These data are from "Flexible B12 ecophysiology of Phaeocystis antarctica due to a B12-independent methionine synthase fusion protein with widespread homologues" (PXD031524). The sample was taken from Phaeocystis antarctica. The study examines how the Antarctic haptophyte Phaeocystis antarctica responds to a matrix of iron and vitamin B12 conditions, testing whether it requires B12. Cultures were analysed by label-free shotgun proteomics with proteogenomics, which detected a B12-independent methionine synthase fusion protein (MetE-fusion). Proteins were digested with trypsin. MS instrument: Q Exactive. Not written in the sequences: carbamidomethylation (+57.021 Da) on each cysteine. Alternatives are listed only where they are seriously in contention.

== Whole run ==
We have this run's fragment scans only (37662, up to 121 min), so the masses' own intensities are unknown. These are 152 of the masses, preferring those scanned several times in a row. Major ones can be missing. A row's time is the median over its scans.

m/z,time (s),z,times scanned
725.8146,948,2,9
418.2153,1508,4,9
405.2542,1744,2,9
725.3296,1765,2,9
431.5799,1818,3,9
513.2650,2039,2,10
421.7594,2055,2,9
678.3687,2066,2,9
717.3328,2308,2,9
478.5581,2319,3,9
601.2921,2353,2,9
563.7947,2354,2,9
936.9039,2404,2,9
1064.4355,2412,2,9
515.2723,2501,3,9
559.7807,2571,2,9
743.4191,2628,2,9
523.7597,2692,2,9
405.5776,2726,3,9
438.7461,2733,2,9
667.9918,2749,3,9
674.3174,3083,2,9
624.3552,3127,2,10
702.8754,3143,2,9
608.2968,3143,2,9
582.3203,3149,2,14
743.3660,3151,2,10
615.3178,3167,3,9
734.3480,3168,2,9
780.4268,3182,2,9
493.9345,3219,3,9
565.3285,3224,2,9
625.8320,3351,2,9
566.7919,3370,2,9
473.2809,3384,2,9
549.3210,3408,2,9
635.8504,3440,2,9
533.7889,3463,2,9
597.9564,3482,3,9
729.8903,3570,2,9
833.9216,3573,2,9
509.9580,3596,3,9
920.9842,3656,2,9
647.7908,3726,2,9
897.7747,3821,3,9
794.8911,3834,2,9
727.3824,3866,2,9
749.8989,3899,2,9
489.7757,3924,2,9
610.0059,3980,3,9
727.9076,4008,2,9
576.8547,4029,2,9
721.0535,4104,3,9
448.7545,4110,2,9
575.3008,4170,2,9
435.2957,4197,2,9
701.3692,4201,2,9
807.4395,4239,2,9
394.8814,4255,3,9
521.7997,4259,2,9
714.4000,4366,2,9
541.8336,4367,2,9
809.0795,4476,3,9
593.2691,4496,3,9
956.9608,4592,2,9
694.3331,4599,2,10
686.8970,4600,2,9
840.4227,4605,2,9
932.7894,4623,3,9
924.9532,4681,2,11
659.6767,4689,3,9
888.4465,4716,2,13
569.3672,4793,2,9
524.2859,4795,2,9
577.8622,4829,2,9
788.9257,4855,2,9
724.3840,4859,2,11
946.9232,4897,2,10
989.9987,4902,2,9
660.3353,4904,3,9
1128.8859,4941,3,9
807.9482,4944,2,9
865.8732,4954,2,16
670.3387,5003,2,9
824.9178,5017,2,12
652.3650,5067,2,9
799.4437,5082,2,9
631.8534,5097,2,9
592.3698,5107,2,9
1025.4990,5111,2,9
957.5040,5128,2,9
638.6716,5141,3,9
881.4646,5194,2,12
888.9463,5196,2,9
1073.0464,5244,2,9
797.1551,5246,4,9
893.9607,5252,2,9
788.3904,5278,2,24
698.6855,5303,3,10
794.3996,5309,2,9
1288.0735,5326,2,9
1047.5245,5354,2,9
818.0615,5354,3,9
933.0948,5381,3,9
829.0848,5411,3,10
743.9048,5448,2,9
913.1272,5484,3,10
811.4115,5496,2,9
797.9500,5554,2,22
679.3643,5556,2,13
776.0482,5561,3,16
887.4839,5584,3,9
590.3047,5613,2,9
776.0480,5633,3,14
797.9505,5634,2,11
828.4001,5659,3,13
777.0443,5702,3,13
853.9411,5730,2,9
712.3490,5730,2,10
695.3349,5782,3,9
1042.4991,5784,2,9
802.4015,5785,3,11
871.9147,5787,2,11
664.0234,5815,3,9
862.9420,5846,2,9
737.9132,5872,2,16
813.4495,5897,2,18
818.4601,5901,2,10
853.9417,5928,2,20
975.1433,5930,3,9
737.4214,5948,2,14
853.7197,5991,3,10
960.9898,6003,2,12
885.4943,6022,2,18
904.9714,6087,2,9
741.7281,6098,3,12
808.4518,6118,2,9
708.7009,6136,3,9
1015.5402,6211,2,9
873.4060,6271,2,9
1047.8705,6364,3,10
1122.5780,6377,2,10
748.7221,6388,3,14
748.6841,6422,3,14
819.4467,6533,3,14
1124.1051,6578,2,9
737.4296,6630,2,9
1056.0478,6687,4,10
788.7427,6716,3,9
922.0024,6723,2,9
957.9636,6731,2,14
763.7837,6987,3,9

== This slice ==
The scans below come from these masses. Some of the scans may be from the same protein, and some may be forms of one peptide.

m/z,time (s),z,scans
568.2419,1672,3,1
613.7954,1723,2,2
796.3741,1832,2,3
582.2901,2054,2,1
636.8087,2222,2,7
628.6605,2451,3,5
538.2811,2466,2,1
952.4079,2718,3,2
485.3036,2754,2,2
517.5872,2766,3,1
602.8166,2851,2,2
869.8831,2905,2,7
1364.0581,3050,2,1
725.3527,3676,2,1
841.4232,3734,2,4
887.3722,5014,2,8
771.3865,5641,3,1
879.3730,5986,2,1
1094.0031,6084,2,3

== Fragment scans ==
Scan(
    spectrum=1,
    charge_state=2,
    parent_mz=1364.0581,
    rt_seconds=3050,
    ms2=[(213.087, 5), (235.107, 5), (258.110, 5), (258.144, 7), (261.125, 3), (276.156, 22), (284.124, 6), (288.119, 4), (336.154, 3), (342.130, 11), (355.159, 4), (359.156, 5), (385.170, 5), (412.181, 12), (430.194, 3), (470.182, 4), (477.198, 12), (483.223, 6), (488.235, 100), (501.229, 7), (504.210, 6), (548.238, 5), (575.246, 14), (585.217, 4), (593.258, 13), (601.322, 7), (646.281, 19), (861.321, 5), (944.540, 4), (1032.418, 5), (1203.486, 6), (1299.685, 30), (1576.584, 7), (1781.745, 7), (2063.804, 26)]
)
Suggested sequence: AYTGEAAPADGEDFEDNDEEIPDEK
Posterior probability: 0.90
Source protein: CobW/HypB/UreG nucleotide-binding domain-containing protein (PANT1444_LOCUS3767, A0A7S0HD81)
Fragment annotation:
y2 276.156
y4 488.235
y5 601.322
y10 1203.486
y18 2063.804
y18++ 1032.418
b2 235.107
b3 336.154
b6 593.258
y2-H2O 258.144
b5-H2O 504.210
b6-H2O 575.246
b7-H2O 646.281
internal-PD 213.087
internal-GEA 258.110
internal-PAD 284.124
internal-TGE 288.119
internal-PDE 342.130
internal-APAD 355.159
internal-TGEA 359.156
internal-PADGED 585.217

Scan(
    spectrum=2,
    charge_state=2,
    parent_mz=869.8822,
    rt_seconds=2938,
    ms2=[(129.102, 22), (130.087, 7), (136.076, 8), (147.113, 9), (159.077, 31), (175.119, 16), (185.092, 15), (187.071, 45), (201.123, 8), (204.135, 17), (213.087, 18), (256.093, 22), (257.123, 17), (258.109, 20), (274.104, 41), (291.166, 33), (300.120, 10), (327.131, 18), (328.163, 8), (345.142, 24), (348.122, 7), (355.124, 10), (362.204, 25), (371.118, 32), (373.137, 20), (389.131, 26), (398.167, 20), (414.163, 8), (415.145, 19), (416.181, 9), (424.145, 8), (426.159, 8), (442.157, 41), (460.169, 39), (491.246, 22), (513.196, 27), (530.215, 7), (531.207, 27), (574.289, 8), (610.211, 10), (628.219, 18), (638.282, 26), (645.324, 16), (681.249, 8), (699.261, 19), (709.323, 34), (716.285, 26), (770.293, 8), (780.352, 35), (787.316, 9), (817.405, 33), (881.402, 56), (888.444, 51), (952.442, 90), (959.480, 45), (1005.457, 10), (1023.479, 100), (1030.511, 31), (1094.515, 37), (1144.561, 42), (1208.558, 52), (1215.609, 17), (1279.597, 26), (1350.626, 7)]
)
Suggested sequence: DASDAANAAATAAM(+15.99)EASGK
Posterior probability: 0.99
Source protein: Uncharacterized protein (PANT1444_LOCUS8361, A0A7S0HLR3)
Fragment annotation:
y1 147.113
y2 204.135
y3 291.166
y4 362.204
y5 491.246
y6 638.282
y7 709.323
y8 780.352
y9 881.402
y10 952.442
y11 1023.479
y12 1094.515
y13 1208.558
y14 1279.597
y15 1350.626
b2 187.071
b3 274.104
b4 389.131
b5 460.169
b6 531.207
b8 716.285
b9 787.316
y1-H2O 129.102
y1-NH3 130.087
y7-CH4SO 645.324
y9-CH4SO 817.405
y10-CH4SO 888.444
y11-CH4SO 959.480
y11-H2O 1005.457
y12-CH4SO 1030.511
y13-CH4SO 1144.561
b3-H2O 256.093
b4-H2O 371.118
b5-H2O 442.157
b6-H2O 513.196
b7-NH3 628.219
b8-NH3 699.261
b9-NH3 770.293
a2 159.077
internal-AAN 257.123
internal-DAA 258.109
internal-AANA 328.163
internal-ASDA 345.142
internal-AM(+15.99)E 348.122

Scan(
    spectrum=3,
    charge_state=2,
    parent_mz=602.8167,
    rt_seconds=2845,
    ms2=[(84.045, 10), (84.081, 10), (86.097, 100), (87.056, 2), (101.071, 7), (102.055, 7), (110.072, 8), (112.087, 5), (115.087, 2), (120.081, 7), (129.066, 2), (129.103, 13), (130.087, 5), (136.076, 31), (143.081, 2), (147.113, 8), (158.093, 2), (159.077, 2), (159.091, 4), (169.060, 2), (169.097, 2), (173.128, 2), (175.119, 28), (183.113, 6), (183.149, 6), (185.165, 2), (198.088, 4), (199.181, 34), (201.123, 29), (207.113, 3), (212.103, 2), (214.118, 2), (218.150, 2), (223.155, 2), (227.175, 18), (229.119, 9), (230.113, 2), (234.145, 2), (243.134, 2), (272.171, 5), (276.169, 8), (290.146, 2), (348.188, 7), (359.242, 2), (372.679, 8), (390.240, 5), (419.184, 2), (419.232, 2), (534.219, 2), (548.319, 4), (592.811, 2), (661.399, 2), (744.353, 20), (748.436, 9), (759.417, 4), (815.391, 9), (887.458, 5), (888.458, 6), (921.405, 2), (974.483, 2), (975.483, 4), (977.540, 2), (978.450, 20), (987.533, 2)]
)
Suggested sequence: LIYAPIDEDR
Posterior probability: 0.99
Source protein: CobW/HypB/UreG nucleotide-binding domain-containing protein (PANT1444_LOCUS3767, A0A7S0HD81)
Fragment annotation:
y1 175.119
y2 290.146
y3 419.184
y4 534.219
y6 744.353
y6++ 372.679
y7 815.391
y8 978.450
b2 227.175
b3 390.240
y1-NH3 158.093
a2 199.181
internal-AP 169.097
internal-ID-CO 201.123
internal-ID 229.119
immonium E-H2O 84.045
immonium L/I 86.097
immonium E 102.055
immonium R-NH3 112.087
immonium Y 136.076

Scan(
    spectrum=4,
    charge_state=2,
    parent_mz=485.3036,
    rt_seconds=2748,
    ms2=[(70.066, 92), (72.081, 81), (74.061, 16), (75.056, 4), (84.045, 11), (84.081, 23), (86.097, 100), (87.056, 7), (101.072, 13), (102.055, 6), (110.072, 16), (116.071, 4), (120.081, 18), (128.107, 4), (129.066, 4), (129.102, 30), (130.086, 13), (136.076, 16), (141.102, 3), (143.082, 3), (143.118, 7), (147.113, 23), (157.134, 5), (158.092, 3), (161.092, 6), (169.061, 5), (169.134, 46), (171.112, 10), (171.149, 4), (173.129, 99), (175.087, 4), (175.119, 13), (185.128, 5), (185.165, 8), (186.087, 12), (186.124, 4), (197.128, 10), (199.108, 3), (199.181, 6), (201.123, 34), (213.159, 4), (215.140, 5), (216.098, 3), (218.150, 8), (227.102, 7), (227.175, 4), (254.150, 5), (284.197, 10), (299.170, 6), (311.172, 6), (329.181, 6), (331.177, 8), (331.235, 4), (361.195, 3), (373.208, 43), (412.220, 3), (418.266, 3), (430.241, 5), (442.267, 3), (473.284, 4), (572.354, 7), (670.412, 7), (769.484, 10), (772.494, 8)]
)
Suggested sequence: TVVAILPEK
Posterior probability: 0.98
Source protein: Aminopeptidase N-like N-terminal domain-containing protein (PANT1444_LOCUS581, A0A7S0DWZ7)
Fragment annotation:
y1 147.113
y3 373.208
y6 670.412
y7 769.484
b2 201.123
y1-H2O 129.102
y1-NH3 130.086
a1 74.061
a2 173.129
internal-VA-CO 143.118
internal-AI-CO 157.134
internal-VA 171.112
internal-AI 185.128
internal-PE-CO 199.108
internal-IL-CO 199.181
internal-PE 227.102
internal-IL 227.175
internal-VAI 284.197
immonium P 70.066
immonium V 72.081
immonium E-H2O 84.045
immonium K-NH3 84.081
immonium L/I 86.097
immonium E 102.055

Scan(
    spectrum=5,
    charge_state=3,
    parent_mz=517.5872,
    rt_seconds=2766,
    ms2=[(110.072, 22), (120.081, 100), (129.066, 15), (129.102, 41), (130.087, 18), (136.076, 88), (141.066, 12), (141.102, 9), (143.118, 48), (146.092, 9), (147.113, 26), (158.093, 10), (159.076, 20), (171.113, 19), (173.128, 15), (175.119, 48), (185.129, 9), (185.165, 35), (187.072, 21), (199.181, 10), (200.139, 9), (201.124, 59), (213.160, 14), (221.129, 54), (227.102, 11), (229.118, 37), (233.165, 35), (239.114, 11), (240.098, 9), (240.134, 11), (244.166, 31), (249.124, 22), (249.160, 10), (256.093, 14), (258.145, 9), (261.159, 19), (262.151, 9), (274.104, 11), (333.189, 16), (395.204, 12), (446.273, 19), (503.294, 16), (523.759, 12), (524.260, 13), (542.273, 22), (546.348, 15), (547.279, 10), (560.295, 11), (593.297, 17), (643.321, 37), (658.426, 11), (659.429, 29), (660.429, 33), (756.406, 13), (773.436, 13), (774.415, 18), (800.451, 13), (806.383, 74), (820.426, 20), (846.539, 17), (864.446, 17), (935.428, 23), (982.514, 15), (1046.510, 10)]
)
Suggested sequence: TFQQPEIM(+15.99)THFR
Posterior probability: 0.90
Source protein: CobW/HypB/UreG nucleotide-binding domain-containing protein (PANT1444_LOCUS3767, A0A7S0HD81)
Fragment annotation:
y1 175.119
y4 560.295
y8 1046.510
y8++ 523.759
b2 249.124
y1-NH3 158.093
y8-CH4SO 982.514
a2 221.129
immonium H 110.072
immonium F 120.081
y8++ 13C 524.260

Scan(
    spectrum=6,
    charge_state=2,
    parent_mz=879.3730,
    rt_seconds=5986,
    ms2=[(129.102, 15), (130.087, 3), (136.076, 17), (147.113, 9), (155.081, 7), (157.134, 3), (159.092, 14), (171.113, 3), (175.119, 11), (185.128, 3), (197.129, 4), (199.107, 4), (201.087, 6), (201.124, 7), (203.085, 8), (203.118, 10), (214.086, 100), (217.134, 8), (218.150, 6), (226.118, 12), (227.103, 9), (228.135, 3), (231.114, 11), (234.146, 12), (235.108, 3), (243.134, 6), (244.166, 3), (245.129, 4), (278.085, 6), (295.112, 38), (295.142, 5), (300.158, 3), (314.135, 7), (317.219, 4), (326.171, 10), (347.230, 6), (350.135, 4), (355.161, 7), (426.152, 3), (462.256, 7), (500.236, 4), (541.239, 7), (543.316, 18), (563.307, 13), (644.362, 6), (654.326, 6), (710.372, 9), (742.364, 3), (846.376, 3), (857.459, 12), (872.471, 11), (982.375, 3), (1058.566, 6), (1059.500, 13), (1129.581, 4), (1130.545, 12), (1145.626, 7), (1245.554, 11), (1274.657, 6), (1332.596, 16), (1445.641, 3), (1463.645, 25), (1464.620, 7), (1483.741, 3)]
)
Suggested sequence: FM(+15.99)MSDASDFFTDLSK
Posterior probability: 0.99
Source protein: Uncharacterized protein (PANT1444_LOCUS8361, A0A7S0HLR3)
Fragment annotation:
y1 147.113
y2 234.146
y3 347.230
y4 462.256
y5 563.307
y6 710.372
y9 1059.500
y10 1130.545
y11 1245.554
y12 1332.596
y13 1463.645
b2 295.112
b3 426.152
y1-H2O 129.102
y1-NH3 130.087
b2-CH4SO 231.114
internal-SDF 350.135

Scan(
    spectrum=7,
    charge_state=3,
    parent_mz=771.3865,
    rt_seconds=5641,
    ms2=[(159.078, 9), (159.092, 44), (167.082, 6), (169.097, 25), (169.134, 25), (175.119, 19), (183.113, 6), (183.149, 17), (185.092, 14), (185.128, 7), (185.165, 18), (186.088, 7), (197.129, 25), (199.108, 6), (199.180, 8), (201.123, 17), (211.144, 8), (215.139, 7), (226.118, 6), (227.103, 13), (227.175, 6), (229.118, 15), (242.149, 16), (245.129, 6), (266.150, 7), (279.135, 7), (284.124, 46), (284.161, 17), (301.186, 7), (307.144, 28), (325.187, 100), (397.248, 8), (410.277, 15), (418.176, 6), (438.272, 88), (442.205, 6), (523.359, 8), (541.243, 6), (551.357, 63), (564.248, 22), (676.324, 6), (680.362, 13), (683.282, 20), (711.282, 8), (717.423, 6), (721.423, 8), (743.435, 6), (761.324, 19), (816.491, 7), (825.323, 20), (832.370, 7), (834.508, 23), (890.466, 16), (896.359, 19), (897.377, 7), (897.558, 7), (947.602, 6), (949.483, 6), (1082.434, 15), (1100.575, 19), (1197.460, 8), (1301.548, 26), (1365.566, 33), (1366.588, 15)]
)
Suggested sequence: unassigned

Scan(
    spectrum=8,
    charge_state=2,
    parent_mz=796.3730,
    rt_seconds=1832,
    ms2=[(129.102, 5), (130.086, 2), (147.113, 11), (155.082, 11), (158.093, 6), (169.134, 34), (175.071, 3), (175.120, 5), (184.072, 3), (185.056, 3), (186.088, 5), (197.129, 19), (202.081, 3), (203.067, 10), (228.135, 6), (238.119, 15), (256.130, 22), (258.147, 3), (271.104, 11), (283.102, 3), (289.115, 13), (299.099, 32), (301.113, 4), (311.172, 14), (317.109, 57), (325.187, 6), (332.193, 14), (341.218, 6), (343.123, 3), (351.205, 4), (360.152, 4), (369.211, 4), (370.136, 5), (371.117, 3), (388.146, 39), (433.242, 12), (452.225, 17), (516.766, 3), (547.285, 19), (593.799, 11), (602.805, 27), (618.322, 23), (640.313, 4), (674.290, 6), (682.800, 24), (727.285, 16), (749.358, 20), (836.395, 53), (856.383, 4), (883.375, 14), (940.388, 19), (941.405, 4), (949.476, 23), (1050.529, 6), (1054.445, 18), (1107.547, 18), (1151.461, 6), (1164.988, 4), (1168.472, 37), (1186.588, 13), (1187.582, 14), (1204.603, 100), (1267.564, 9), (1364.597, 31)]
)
Suggested sequence: GAVPVNNGGVCDNYR
Posterior probability: 0.99
Source protein: Nuclear migration protein nudC (PANT1444_LOCUS14304, A0A7S0HR82)
Fragment annotation:
y1 175.120
y3 452.225
y5 727.285
y7 883.375
y8 940.388
y9 1054.445
y10 1168.472
y11 1267.564
y12 1364.597
y12++ 682.800
b3 228.135
b4 325.187
y1-NH3 158.093
y10-NH3 1151.461
y12-NH3++ 674.290
b9-NH3 749.358
internal-PVN 311.172

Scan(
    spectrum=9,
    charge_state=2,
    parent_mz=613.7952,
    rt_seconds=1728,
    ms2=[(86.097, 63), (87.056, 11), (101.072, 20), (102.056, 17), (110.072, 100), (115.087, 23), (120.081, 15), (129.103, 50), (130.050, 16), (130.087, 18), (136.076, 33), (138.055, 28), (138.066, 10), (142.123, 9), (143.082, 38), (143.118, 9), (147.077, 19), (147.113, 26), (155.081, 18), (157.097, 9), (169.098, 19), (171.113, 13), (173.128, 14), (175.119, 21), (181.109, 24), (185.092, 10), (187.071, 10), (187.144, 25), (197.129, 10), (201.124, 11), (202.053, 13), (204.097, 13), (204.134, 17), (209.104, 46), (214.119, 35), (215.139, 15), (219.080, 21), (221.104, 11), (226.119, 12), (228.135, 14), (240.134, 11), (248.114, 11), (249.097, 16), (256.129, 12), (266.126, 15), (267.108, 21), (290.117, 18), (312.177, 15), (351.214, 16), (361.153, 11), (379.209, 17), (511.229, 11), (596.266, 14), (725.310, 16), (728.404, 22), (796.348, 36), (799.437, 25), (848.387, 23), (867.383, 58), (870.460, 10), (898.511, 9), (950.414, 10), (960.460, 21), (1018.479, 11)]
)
Suggested sequence: HAGLPTADEMGK
Posterior probability: 0.90
Source protein: Nuclear migration protein nudC (PANT1444_LOCUS14304, A0A7S0HR82)
Fragment annotation:
y1 147.113
y2 204.134
y8 848.387
y10 1018.479
b2 209.104
b3 266.126
b4 379.209
y1-H2O 129.103
y1-NH3 130.087
b3-H2O 248.114
a2 181.109
a4 351.214
immonium L/I 86.097
immonium E 102.056
immonium H 110.072

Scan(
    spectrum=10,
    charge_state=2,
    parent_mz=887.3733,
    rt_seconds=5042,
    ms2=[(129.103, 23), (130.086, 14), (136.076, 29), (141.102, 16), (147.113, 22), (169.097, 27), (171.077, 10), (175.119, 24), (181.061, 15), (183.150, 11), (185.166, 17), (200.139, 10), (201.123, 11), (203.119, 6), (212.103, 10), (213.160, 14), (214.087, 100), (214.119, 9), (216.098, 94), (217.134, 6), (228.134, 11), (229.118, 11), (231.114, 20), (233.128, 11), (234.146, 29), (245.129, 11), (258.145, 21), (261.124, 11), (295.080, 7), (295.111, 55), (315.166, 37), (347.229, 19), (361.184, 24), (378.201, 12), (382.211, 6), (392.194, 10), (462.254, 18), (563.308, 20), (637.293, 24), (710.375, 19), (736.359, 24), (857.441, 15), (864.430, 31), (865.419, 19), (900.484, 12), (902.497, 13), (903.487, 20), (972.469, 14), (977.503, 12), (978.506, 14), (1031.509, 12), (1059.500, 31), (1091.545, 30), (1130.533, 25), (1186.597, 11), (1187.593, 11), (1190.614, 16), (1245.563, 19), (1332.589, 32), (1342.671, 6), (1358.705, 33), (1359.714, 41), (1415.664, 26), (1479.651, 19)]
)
Compared with scan 6, this peptide measures about 16.00 Da heavier. The peaks in common include scan 6's y3, y4, y5, y6, y9, y10, y11 and y12.
Suggested sequence: FM(+15.99)M(+15.99)SDASDFFTDLSK
Posterior probability: 0.99
Source protein: Uncharacterized protein (PANT1444_LOCUS8361, A0A7S0HLR3)
Fragment annotation:
y1 147.113
y2 234.146
y3 347.229
y4 462.254
y5 563.308
y6 710.375
y7 857.441
y8 972.469
y9 1059.500
y10 1130.533
y11 1245.563
y12 1332.589
b2 295.111
y1-H2O 129.103
y1-NH3 130.086
b2-CH4SO 231.114

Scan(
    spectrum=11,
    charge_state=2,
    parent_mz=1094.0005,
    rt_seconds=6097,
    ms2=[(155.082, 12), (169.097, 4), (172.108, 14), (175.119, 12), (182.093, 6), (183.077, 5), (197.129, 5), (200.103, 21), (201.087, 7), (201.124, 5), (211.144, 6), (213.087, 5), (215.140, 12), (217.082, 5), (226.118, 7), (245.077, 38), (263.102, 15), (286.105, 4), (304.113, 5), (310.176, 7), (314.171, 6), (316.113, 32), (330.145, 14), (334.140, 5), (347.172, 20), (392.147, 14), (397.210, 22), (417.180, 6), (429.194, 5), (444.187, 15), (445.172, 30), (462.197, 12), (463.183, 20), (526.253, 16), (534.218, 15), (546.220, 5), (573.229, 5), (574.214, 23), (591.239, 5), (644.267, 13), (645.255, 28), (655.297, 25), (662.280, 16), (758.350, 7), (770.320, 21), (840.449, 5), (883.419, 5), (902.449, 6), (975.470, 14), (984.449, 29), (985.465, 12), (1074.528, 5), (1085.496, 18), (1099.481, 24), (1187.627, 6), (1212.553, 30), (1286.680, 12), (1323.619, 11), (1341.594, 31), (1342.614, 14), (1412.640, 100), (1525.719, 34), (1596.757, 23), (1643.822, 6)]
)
Suggested sequence: QAFDEAIAELDTLDEESYK
Posterior probability: 0.99
Source protein: 14-3-3 domain-containing protein (PANT1444_LOCUS8585, A0A7S0HLR5)
Fragment annotation:
y2 310.176
y3 397.210
y4 526.253
y5 655.297
y6 770.320
y7 883.419
y8 984.449
y9 1099.481
y10 1212.553
y11 1341.594
y12 1412.640
y13 1525.719
y14 1596.757
b2 200.103
b3 347.172
b4 462.197
b5 591.239
b6 662.280
y11-H2O 1323.619
y17-H2O++ 985.465
b2-H2O 182.093
b2-NH3 183.077
b3-NH3 330.145
b4-H2O 444.187
b4-NH3 445.172
b5-H2O 573.229
b5-NH3 574.214
b6-H2O 644.267
b6-NH3 645.255
b7-NH3 758.350
a2 172.108
precursor-NH3++ 1085.496
internal-TL-H2O 197.129
internal-EA 201.087
internal-TL 215.140
internal-DT 217.082
internal-DE 245.077
internal-FD 263.102
internal-EAI 314.171
internal-DEA 316.113
internal-AFD 334.140
internal-FDE 392.147
internal-AFDE 463.183

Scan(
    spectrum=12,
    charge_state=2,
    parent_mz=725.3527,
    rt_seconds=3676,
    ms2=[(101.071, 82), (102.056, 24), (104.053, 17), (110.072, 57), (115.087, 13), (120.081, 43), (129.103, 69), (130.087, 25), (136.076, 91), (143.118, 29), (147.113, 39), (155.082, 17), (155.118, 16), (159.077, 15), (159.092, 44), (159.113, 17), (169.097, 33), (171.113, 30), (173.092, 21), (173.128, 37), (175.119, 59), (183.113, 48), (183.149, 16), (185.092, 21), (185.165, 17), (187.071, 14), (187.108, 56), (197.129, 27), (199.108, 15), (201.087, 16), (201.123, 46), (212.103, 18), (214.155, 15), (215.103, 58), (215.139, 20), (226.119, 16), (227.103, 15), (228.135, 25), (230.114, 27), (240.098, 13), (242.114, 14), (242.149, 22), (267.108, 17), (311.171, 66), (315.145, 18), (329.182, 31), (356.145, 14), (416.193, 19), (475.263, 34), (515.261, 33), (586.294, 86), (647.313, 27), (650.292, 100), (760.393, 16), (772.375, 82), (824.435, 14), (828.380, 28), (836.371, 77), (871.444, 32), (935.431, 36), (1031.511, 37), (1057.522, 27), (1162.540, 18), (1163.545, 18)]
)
Suggested sequence: VTQWVWPSGM(+15.99)SR
Posterior probability: 0.99
Source protein: DUF1499 domain-containing protein (PANT1444_LOCUS13009, A0A7S0ETI2)
Fragment annotation:
y1 175.119
y6 650.292
y7 836.371
b2 201.123
b3 329.182
b4 515.261
y6-CH4SO 586.294
y7-CH4SO 772.375
y8-CH4SO 871.444
y9-CH4SO 1057.522
b2-H2O 183.113
b3-H2O 311.171
a2 173.128
internal-PSG 242.114
internal-TQW 416.193
immonium Q 101.071
immonium M 104.053
immonium W 159.092

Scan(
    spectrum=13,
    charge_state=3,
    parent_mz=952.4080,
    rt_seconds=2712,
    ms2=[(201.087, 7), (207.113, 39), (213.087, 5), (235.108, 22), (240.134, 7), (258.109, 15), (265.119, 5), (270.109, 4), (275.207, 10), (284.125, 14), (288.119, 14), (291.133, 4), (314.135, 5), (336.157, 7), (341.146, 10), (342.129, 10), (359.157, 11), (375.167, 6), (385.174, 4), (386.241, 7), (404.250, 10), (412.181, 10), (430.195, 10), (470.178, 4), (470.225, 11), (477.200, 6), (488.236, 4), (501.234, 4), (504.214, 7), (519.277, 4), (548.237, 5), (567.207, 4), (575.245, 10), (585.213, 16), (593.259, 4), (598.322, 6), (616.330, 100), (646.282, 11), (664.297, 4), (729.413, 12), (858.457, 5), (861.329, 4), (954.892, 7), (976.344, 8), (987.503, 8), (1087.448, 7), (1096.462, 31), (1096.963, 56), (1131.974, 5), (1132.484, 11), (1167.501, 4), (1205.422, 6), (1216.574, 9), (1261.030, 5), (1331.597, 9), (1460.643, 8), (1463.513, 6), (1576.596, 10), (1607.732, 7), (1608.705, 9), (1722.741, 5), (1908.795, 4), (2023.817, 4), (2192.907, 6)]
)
Compared with scan 1, the neutral mass is about 128.10 Da heavier. Shared peaks include scan 1's b2, b3 and b6. Shifted by that mass, divided by the ion's charge: that scan's y2 to 404.250 (y3 here), y4 to 616.330 (y5 here), y5 to 729.413 (y6 here), y10 to 1331.597 (y11 here), y18++ to 1096.462 (y19++ here).
Suggested sequence: AYTGEAAPADGEDFEDNDEEIPDEKK
Posterior probability: 0.99
Source protein: CobW/HypB/UreG nucleotide-binding domain-containing protein (PANT1444_LOCUS3767, A0A7S0HD81)
Fragment annotation:
y2 275.207
y3 404.250
y4 519.277
y5 616.330
y6 729.413
y7 858.457
y8 987.503
y10 1216.574
y11 1331.597
y12 1460.643
y13 1607.732
y14 1722.741
y16 1908.795
y16++ 954.892
y17 2023.817
y19++ 1096.462
y20++ 1131.974
y21++ 1167.501
b2 235.108
b3 336.157
b6 593.259
b7 664.297
y3-H2O 386.241
y5-H2O 598.322
y19-H2O++ 1087.448
b4-H2O 375.167
b5-H2O 504.214
b6-H2O 575.245
b7-H2O 646.282
a2 207.113
internal-EA 201.087
internal-PD 213.087
internal-AAP 240.134
internal-GEA 258.109
internal-YT 265.119
internal-TGE-H2O 270.109
internal-PAD 284.125
internal-TGE 288.119
internal-PADG 341.146
internal-PDE 342.129
internal-TGEA 359.157
internal-PDEK 470.225
internal-PADGED 585.213
y19++ 13C 1096.963
y20++ 13C 1132.484

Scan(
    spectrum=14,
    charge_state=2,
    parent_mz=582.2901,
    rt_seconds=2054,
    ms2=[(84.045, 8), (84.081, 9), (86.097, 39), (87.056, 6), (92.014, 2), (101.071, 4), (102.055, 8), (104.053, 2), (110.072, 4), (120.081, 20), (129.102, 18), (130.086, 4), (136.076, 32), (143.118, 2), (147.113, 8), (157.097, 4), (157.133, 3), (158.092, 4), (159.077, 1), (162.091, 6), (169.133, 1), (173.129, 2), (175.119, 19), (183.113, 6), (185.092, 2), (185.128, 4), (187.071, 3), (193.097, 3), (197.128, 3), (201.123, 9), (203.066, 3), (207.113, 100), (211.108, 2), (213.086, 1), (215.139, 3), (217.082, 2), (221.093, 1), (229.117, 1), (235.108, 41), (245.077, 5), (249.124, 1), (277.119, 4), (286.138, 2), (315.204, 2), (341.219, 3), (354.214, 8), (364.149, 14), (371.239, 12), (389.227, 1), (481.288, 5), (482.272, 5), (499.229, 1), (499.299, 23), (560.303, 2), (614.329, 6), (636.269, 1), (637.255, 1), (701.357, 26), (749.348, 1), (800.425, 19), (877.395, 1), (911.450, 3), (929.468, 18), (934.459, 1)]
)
Suggested sequence: SFEVSDQPVR
Posterior probability: 0.99
Source protein: Beta'-coat protein (PANT1444_LOCUS18586, A0A7S0NDK6)
Fragment annotation:
y1 175.119
y3 371.239
y4 499.299
y5 614.329
y6 701.357
y7 800.425
y8 929.468
b2 235.108
b3 364.149
y1-NH3 158.092
y3-NH3 354.214
y4-H2O 481.288
y4-NH3 482.272
y8-H2O 911.450
a2 207.113
internal-PV-CO 169.133
internal-PV 197.128
internal-EV-CO 201.123
internal-SD 203.066
internal-EV-H2O 211.108
internal-EV 229.117
internal-FE-CO 249.124
internal-FE 277.119
immonium E-H2O 84.045
immonium Q 101.071
immonium E 102.055
immonium F 120.081

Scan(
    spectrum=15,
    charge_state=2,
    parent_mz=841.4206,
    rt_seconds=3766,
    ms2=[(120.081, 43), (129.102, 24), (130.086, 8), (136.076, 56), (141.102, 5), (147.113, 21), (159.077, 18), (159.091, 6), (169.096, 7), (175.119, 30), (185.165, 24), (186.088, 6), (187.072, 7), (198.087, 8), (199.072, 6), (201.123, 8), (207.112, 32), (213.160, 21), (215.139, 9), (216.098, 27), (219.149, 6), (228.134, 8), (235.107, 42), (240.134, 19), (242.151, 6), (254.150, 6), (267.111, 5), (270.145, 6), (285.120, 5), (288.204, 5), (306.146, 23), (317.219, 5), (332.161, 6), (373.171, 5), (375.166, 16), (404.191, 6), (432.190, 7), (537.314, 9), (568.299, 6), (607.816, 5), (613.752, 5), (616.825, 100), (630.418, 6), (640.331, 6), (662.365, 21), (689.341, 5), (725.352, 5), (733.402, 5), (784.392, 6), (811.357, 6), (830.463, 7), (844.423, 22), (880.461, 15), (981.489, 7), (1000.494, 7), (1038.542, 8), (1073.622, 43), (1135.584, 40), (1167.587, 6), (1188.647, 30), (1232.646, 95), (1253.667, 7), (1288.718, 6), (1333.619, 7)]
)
Suggested sequence: QSSFPPGTFAPYQVR
Posterior probability: 0.99
Source protein: CobW/HypB/UreG nucleotide-binding domain-containing protein (PANT1444_LOCUS3767, A0A7S0HD81)
Fragment annotation:
y1 175.119
y5 662.365
y6 733.402
y7 880.461
y9 1038.542
y10 1135.584
y10++ 568.299
y11 1232.646
y11++ 616.825
b2 216.098
y11-H2O++ 607.816
b2-H2O 198.087
b2-NH3 199.072
b3-H2O 285.120
b4-H2O 432.190
internal-AP-CO 141.102
internal-GT 159.077
internal-AP 169.096
internal-SF-CO 207.112
internal-QV 228.134
internal-SF 235.107
internal-GTF 306.146
internal-SFP 332.161
immonium F 120.081
immonium Y 136.076

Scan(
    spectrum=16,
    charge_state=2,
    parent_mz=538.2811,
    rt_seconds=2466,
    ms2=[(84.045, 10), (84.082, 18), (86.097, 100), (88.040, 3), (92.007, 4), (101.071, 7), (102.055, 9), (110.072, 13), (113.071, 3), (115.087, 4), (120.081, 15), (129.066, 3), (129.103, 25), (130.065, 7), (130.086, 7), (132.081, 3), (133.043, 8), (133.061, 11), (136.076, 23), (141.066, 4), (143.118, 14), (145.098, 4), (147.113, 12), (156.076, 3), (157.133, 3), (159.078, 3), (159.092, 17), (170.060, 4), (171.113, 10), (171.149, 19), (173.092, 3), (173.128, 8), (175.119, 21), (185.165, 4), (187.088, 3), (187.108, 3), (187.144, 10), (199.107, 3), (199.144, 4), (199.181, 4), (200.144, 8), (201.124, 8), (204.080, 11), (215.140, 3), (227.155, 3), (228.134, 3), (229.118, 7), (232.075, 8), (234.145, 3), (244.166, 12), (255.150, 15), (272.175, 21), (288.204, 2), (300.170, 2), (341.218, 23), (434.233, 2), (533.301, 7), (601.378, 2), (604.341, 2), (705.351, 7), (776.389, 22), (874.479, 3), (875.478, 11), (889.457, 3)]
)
Suggested sequence: WLAGDVTSAR
Posterior probability: 0.99
Source protein: Pre-mRNA-processing factor 6 (PANT1444_LOCUS11912, A0A7S0EQK3)
Fragment annotation:
y1 175.119
y4 434.233
y5 533.301
y7 705.351
y8 776.389
y9 889.457
b2 300.170
a2 272.175
immonium L/I 86.097
immonium D 88.040
immonium W 159.092

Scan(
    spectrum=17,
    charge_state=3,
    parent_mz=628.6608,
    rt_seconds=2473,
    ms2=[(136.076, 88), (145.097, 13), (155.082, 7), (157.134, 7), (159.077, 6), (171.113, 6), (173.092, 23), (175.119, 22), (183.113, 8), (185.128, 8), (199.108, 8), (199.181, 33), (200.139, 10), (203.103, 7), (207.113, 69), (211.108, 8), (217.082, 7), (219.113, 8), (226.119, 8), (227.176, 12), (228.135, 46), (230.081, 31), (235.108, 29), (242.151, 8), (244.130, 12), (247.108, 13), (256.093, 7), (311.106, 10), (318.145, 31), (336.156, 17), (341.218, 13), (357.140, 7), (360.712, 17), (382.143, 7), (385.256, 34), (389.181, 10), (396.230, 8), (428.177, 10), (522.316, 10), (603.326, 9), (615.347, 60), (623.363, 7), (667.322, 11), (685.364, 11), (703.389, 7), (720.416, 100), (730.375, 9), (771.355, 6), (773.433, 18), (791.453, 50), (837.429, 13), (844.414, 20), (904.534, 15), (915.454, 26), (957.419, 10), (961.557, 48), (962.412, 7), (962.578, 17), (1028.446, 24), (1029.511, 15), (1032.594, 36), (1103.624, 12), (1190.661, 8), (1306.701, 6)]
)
Suggested sequence: AYTAATDSAAGLAPTHPIR
Posterior probability: 0.99
Source protein: 14-3-3 domain-containing protein (PANT1444_LOCUS8585, A0A7S0HLR5)
Fragment annotation:
y1 175.119
y3 385.256
y4 522.316
y5 623.363
y6 720.416
y6++ 360.712
y7 791.453
y7++ 396.230
y8 904.534
y9 961.557
y10 1032.594
y11 1103.624
y12 1190.661
b2 235.108
b3 336.156
y6-NH3 703.389
b3-H2O 318.145
b4-H2O 389.181
a2 207.113
internal-TA-CO 145.097
internal-TA-H2O 155.082
internal-LA-CO 157.134
internal-SA 159.077
internal-GL 171.113
internal-TA 173.092
internal-LA 185.128
internal-PT 199.108
internal-TD 217.082
internal-TAA-H2O 226.119
internal-AGL 242.151
internal-TAA 244.130
immonium Y 136.076

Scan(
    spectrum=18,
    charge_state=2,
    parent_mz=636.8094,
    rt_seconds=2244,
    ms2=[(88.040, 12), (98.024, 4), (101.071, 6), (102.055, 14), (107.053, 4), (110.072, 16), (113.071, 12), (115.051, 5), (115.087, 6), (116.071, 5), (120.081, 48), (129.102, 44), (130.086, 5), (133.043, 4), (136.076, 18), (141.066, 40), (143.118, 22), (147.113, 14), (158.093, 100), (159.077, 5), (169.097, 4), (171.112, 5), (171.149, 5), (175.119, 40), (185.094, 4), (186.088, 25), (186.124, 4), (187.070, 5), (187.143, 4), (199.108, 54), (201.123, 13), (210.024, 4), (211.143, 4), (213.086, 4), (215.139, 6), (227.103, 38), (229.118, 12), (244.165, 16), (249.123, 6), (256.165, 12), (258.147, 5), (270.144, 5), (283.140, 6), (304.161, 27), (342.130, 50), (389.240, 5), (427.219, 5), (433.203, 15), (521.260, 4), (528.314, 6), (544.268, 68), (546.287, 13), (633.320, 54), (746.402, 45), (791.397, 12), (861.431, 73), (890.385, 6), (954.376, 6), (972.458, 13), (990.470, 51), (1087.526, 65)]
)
Suggested sequence: NAPEDLSLEER
Posterior probability: 0.99
Source protein: 14-3-3 domain-containing protein (PANT1444_LOCUS8585, A0A7S0HLR5)
Fragment annotation:
y1 175.119
y2 304.161
y3 433.203
y4 546.287
y5 633.320
y6 746.402
y7 861.431
y8 990.470
y9 1087.526
y9++ 544.268
b2 186.088
b3 283.140
y8-H2O 972.458
a2 158.093
internal-AP 169.097
internal-PE-CO 199.108
internal-LS 201.123
internal-PE 227.103
internal-DL 229.118
internal-PED 342.130
immonium D 88.040
immonium E 102.055

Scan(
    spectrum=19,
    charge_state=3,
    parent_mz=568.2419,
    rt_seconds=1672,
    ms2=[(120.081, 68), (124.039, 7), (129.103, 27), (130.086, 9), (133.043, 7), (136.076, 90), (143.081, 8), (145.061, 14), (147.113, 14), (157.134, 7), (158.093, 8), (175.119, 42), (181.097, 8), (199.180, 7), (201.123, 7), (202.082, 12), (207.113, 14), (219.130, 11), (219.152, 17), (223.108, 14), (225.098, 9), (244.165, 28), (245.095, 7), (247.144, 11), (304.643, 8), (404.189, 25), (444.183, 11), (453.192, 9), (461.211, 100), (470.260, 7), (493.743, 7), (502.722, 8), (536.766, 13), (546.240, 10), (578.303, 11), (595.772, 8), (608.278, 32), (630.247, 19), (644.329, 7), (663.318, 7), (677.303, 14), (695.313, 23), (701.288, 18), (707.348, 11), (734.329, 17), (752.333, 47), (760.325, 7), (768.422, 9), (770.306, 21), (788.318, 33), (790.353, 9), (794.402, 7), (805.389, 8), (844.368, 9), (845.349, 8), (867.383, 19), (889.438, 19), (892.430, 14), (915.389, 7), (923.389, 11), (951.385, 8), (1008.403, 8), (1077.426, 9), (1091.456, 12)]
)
Suggested sequence: SGGM(+15.99)YVSHCEAQGFR picked at isotope +1
Posterior probability: 0.99
Source protein: Aminopeptidase N-like N-terminal domain-containing protein (PANT1444_LOCUS581, A0A7S0DWZ7)
Fragment annotation:
y1 175.119
y5 578.303
y6 707.348
y7 867.383
y8++ 502.722
y9++ 546.240
y10++ 595.772
y11++ 677.303
b2 145.061
b3 202.082
y1-NH3 158.093
immonium F 120.081
immonium C(cam) 133.043
immonium Y 136.076

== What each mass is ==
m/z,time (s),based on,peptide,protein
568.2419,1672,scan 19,SGGM(+15.99)YVSHCEAQGFR picked at isotope +1,Aminopeptidase N-like N-terminal domain-containing protein (A0A7S0DWZ7)
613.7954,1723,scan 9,HAGLPTADEMGK,Nuclear migration protein nudC (A0A7S0HR82)
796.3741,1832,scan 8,GAVPVNNGGVCDNYR,Nuclear migration protein nudC (A0A7S0HR82)
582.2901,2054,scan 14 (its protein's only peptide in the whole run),SFEVSDQPVR,Beta'-coat protein (A0A7S0NDK6) (rests on one peptide)
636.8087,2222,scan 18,NAPEDLSLEER,14-3-3 domain-containing protein (A0A7S0HLR5)
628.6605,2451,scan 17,AYTAATDSAAGLAPTHPIR,14-3-3 domain-containing protein (A0A7S0HLR5)
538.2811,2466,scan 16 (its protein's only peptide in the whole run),WLAGDVTSAR,Pre-mRNA-processing factor 6 (A0A7S0EQK3) (rests on one peptide)
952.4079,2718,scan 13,AYTGEAAPADGEDFEDNDEEIPDEKK,CobW/HypB/UreG nucleotide-binding domain-containing protein (A0A7S0HD81)
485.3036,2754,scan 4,TVVAILPEK,Aminopeptidase N-like N-terminal domain-containing protein (A0A7S0DWZ7)
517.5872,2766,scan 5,TFQQPEIM(+15.99)THFR,CobW/HypB/UreG nucleotide-binding domain-containing protein (A0A7S0HD81)
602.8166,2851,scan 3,LIYAPIDEDR,CobW/HypB/UreG nucleotide-binding domain-containing protein (A0A7S0HD81)
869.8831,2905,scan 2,DASDAANAAATAAM(+15.99)EASGK,Uncharacterized protein (A0A7S0HLR3)
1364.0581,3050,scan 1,AYTGEAAPADGEDFEDNDEEIPDEK,CobW/HypB/UreG nucleotide-binding domain-containing protein (A0A7S0HD81)
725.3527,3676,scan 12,VTQWVWPSGM(+15.99)SR,DUF1499 domain-containing protein (A0A7S0ETI2)
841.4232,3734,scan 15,QSSFPPGTFAPYQVR,CobW/HypB/UreG nucleotide-binding domain-containing protein (A0A7S0HD81)
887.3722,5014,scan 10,FM(+15.99)M(+15.99)SDASDFFTDLSK,Uncharacterized protein (A0A7S0HLR3)
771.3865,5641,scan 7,unknown,-
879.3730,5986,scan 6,FM(+15.99)MSDASDFFTDLSK,Uncharacterized protein (A0A7S0HLR3)
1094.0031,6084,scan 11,QAFDEAIAELDTLDEESYK,14-3-3 domain-containing protein (A0A7S0HLR5)

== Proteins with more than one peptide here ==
- Scans 1, 3, 5, 13 and 15: 5 peptides of CobW/HypB/UreG nucleotide-binding domain-containing protein (PANT1444_LOCUS3767, A0A7S0HD81). These scans cover residues 57-71, 77-86, 90-115 and 221-232 of its 267 residues.
- Scans 2, 6 and 10: 2 peptides of Uncharacterized protein (PANT1444_LOCUS8361, A0A7S0HLR3). These scans cover residues 106-120 and 162-180 of its 196 residues.
- Scans 4 and 19: 2 peptides of Aminopeptidase N-like N-terminal domain-containing protein (PANT1444_LOCUS581, A0A7S0DWZ7). These scans cover residues 35-43 and 53-67 of its 197 residues.
- Scans 8 and 9: 2 peptides of Nuclear migration protein nudC (PANT1444_LOCUS14304, A0A7S0HR82). These scans cover residues 156-170 and 296-307 of its 329 residues.
- Scans 11, 17 and 18: 3 peptides of 14-3-3 domain-containing protein (PANT1444_LOCUS8585, A0A7S0HLR5). These scans cover residues 24-34, 143-161 and 188-206 of its 228 residues.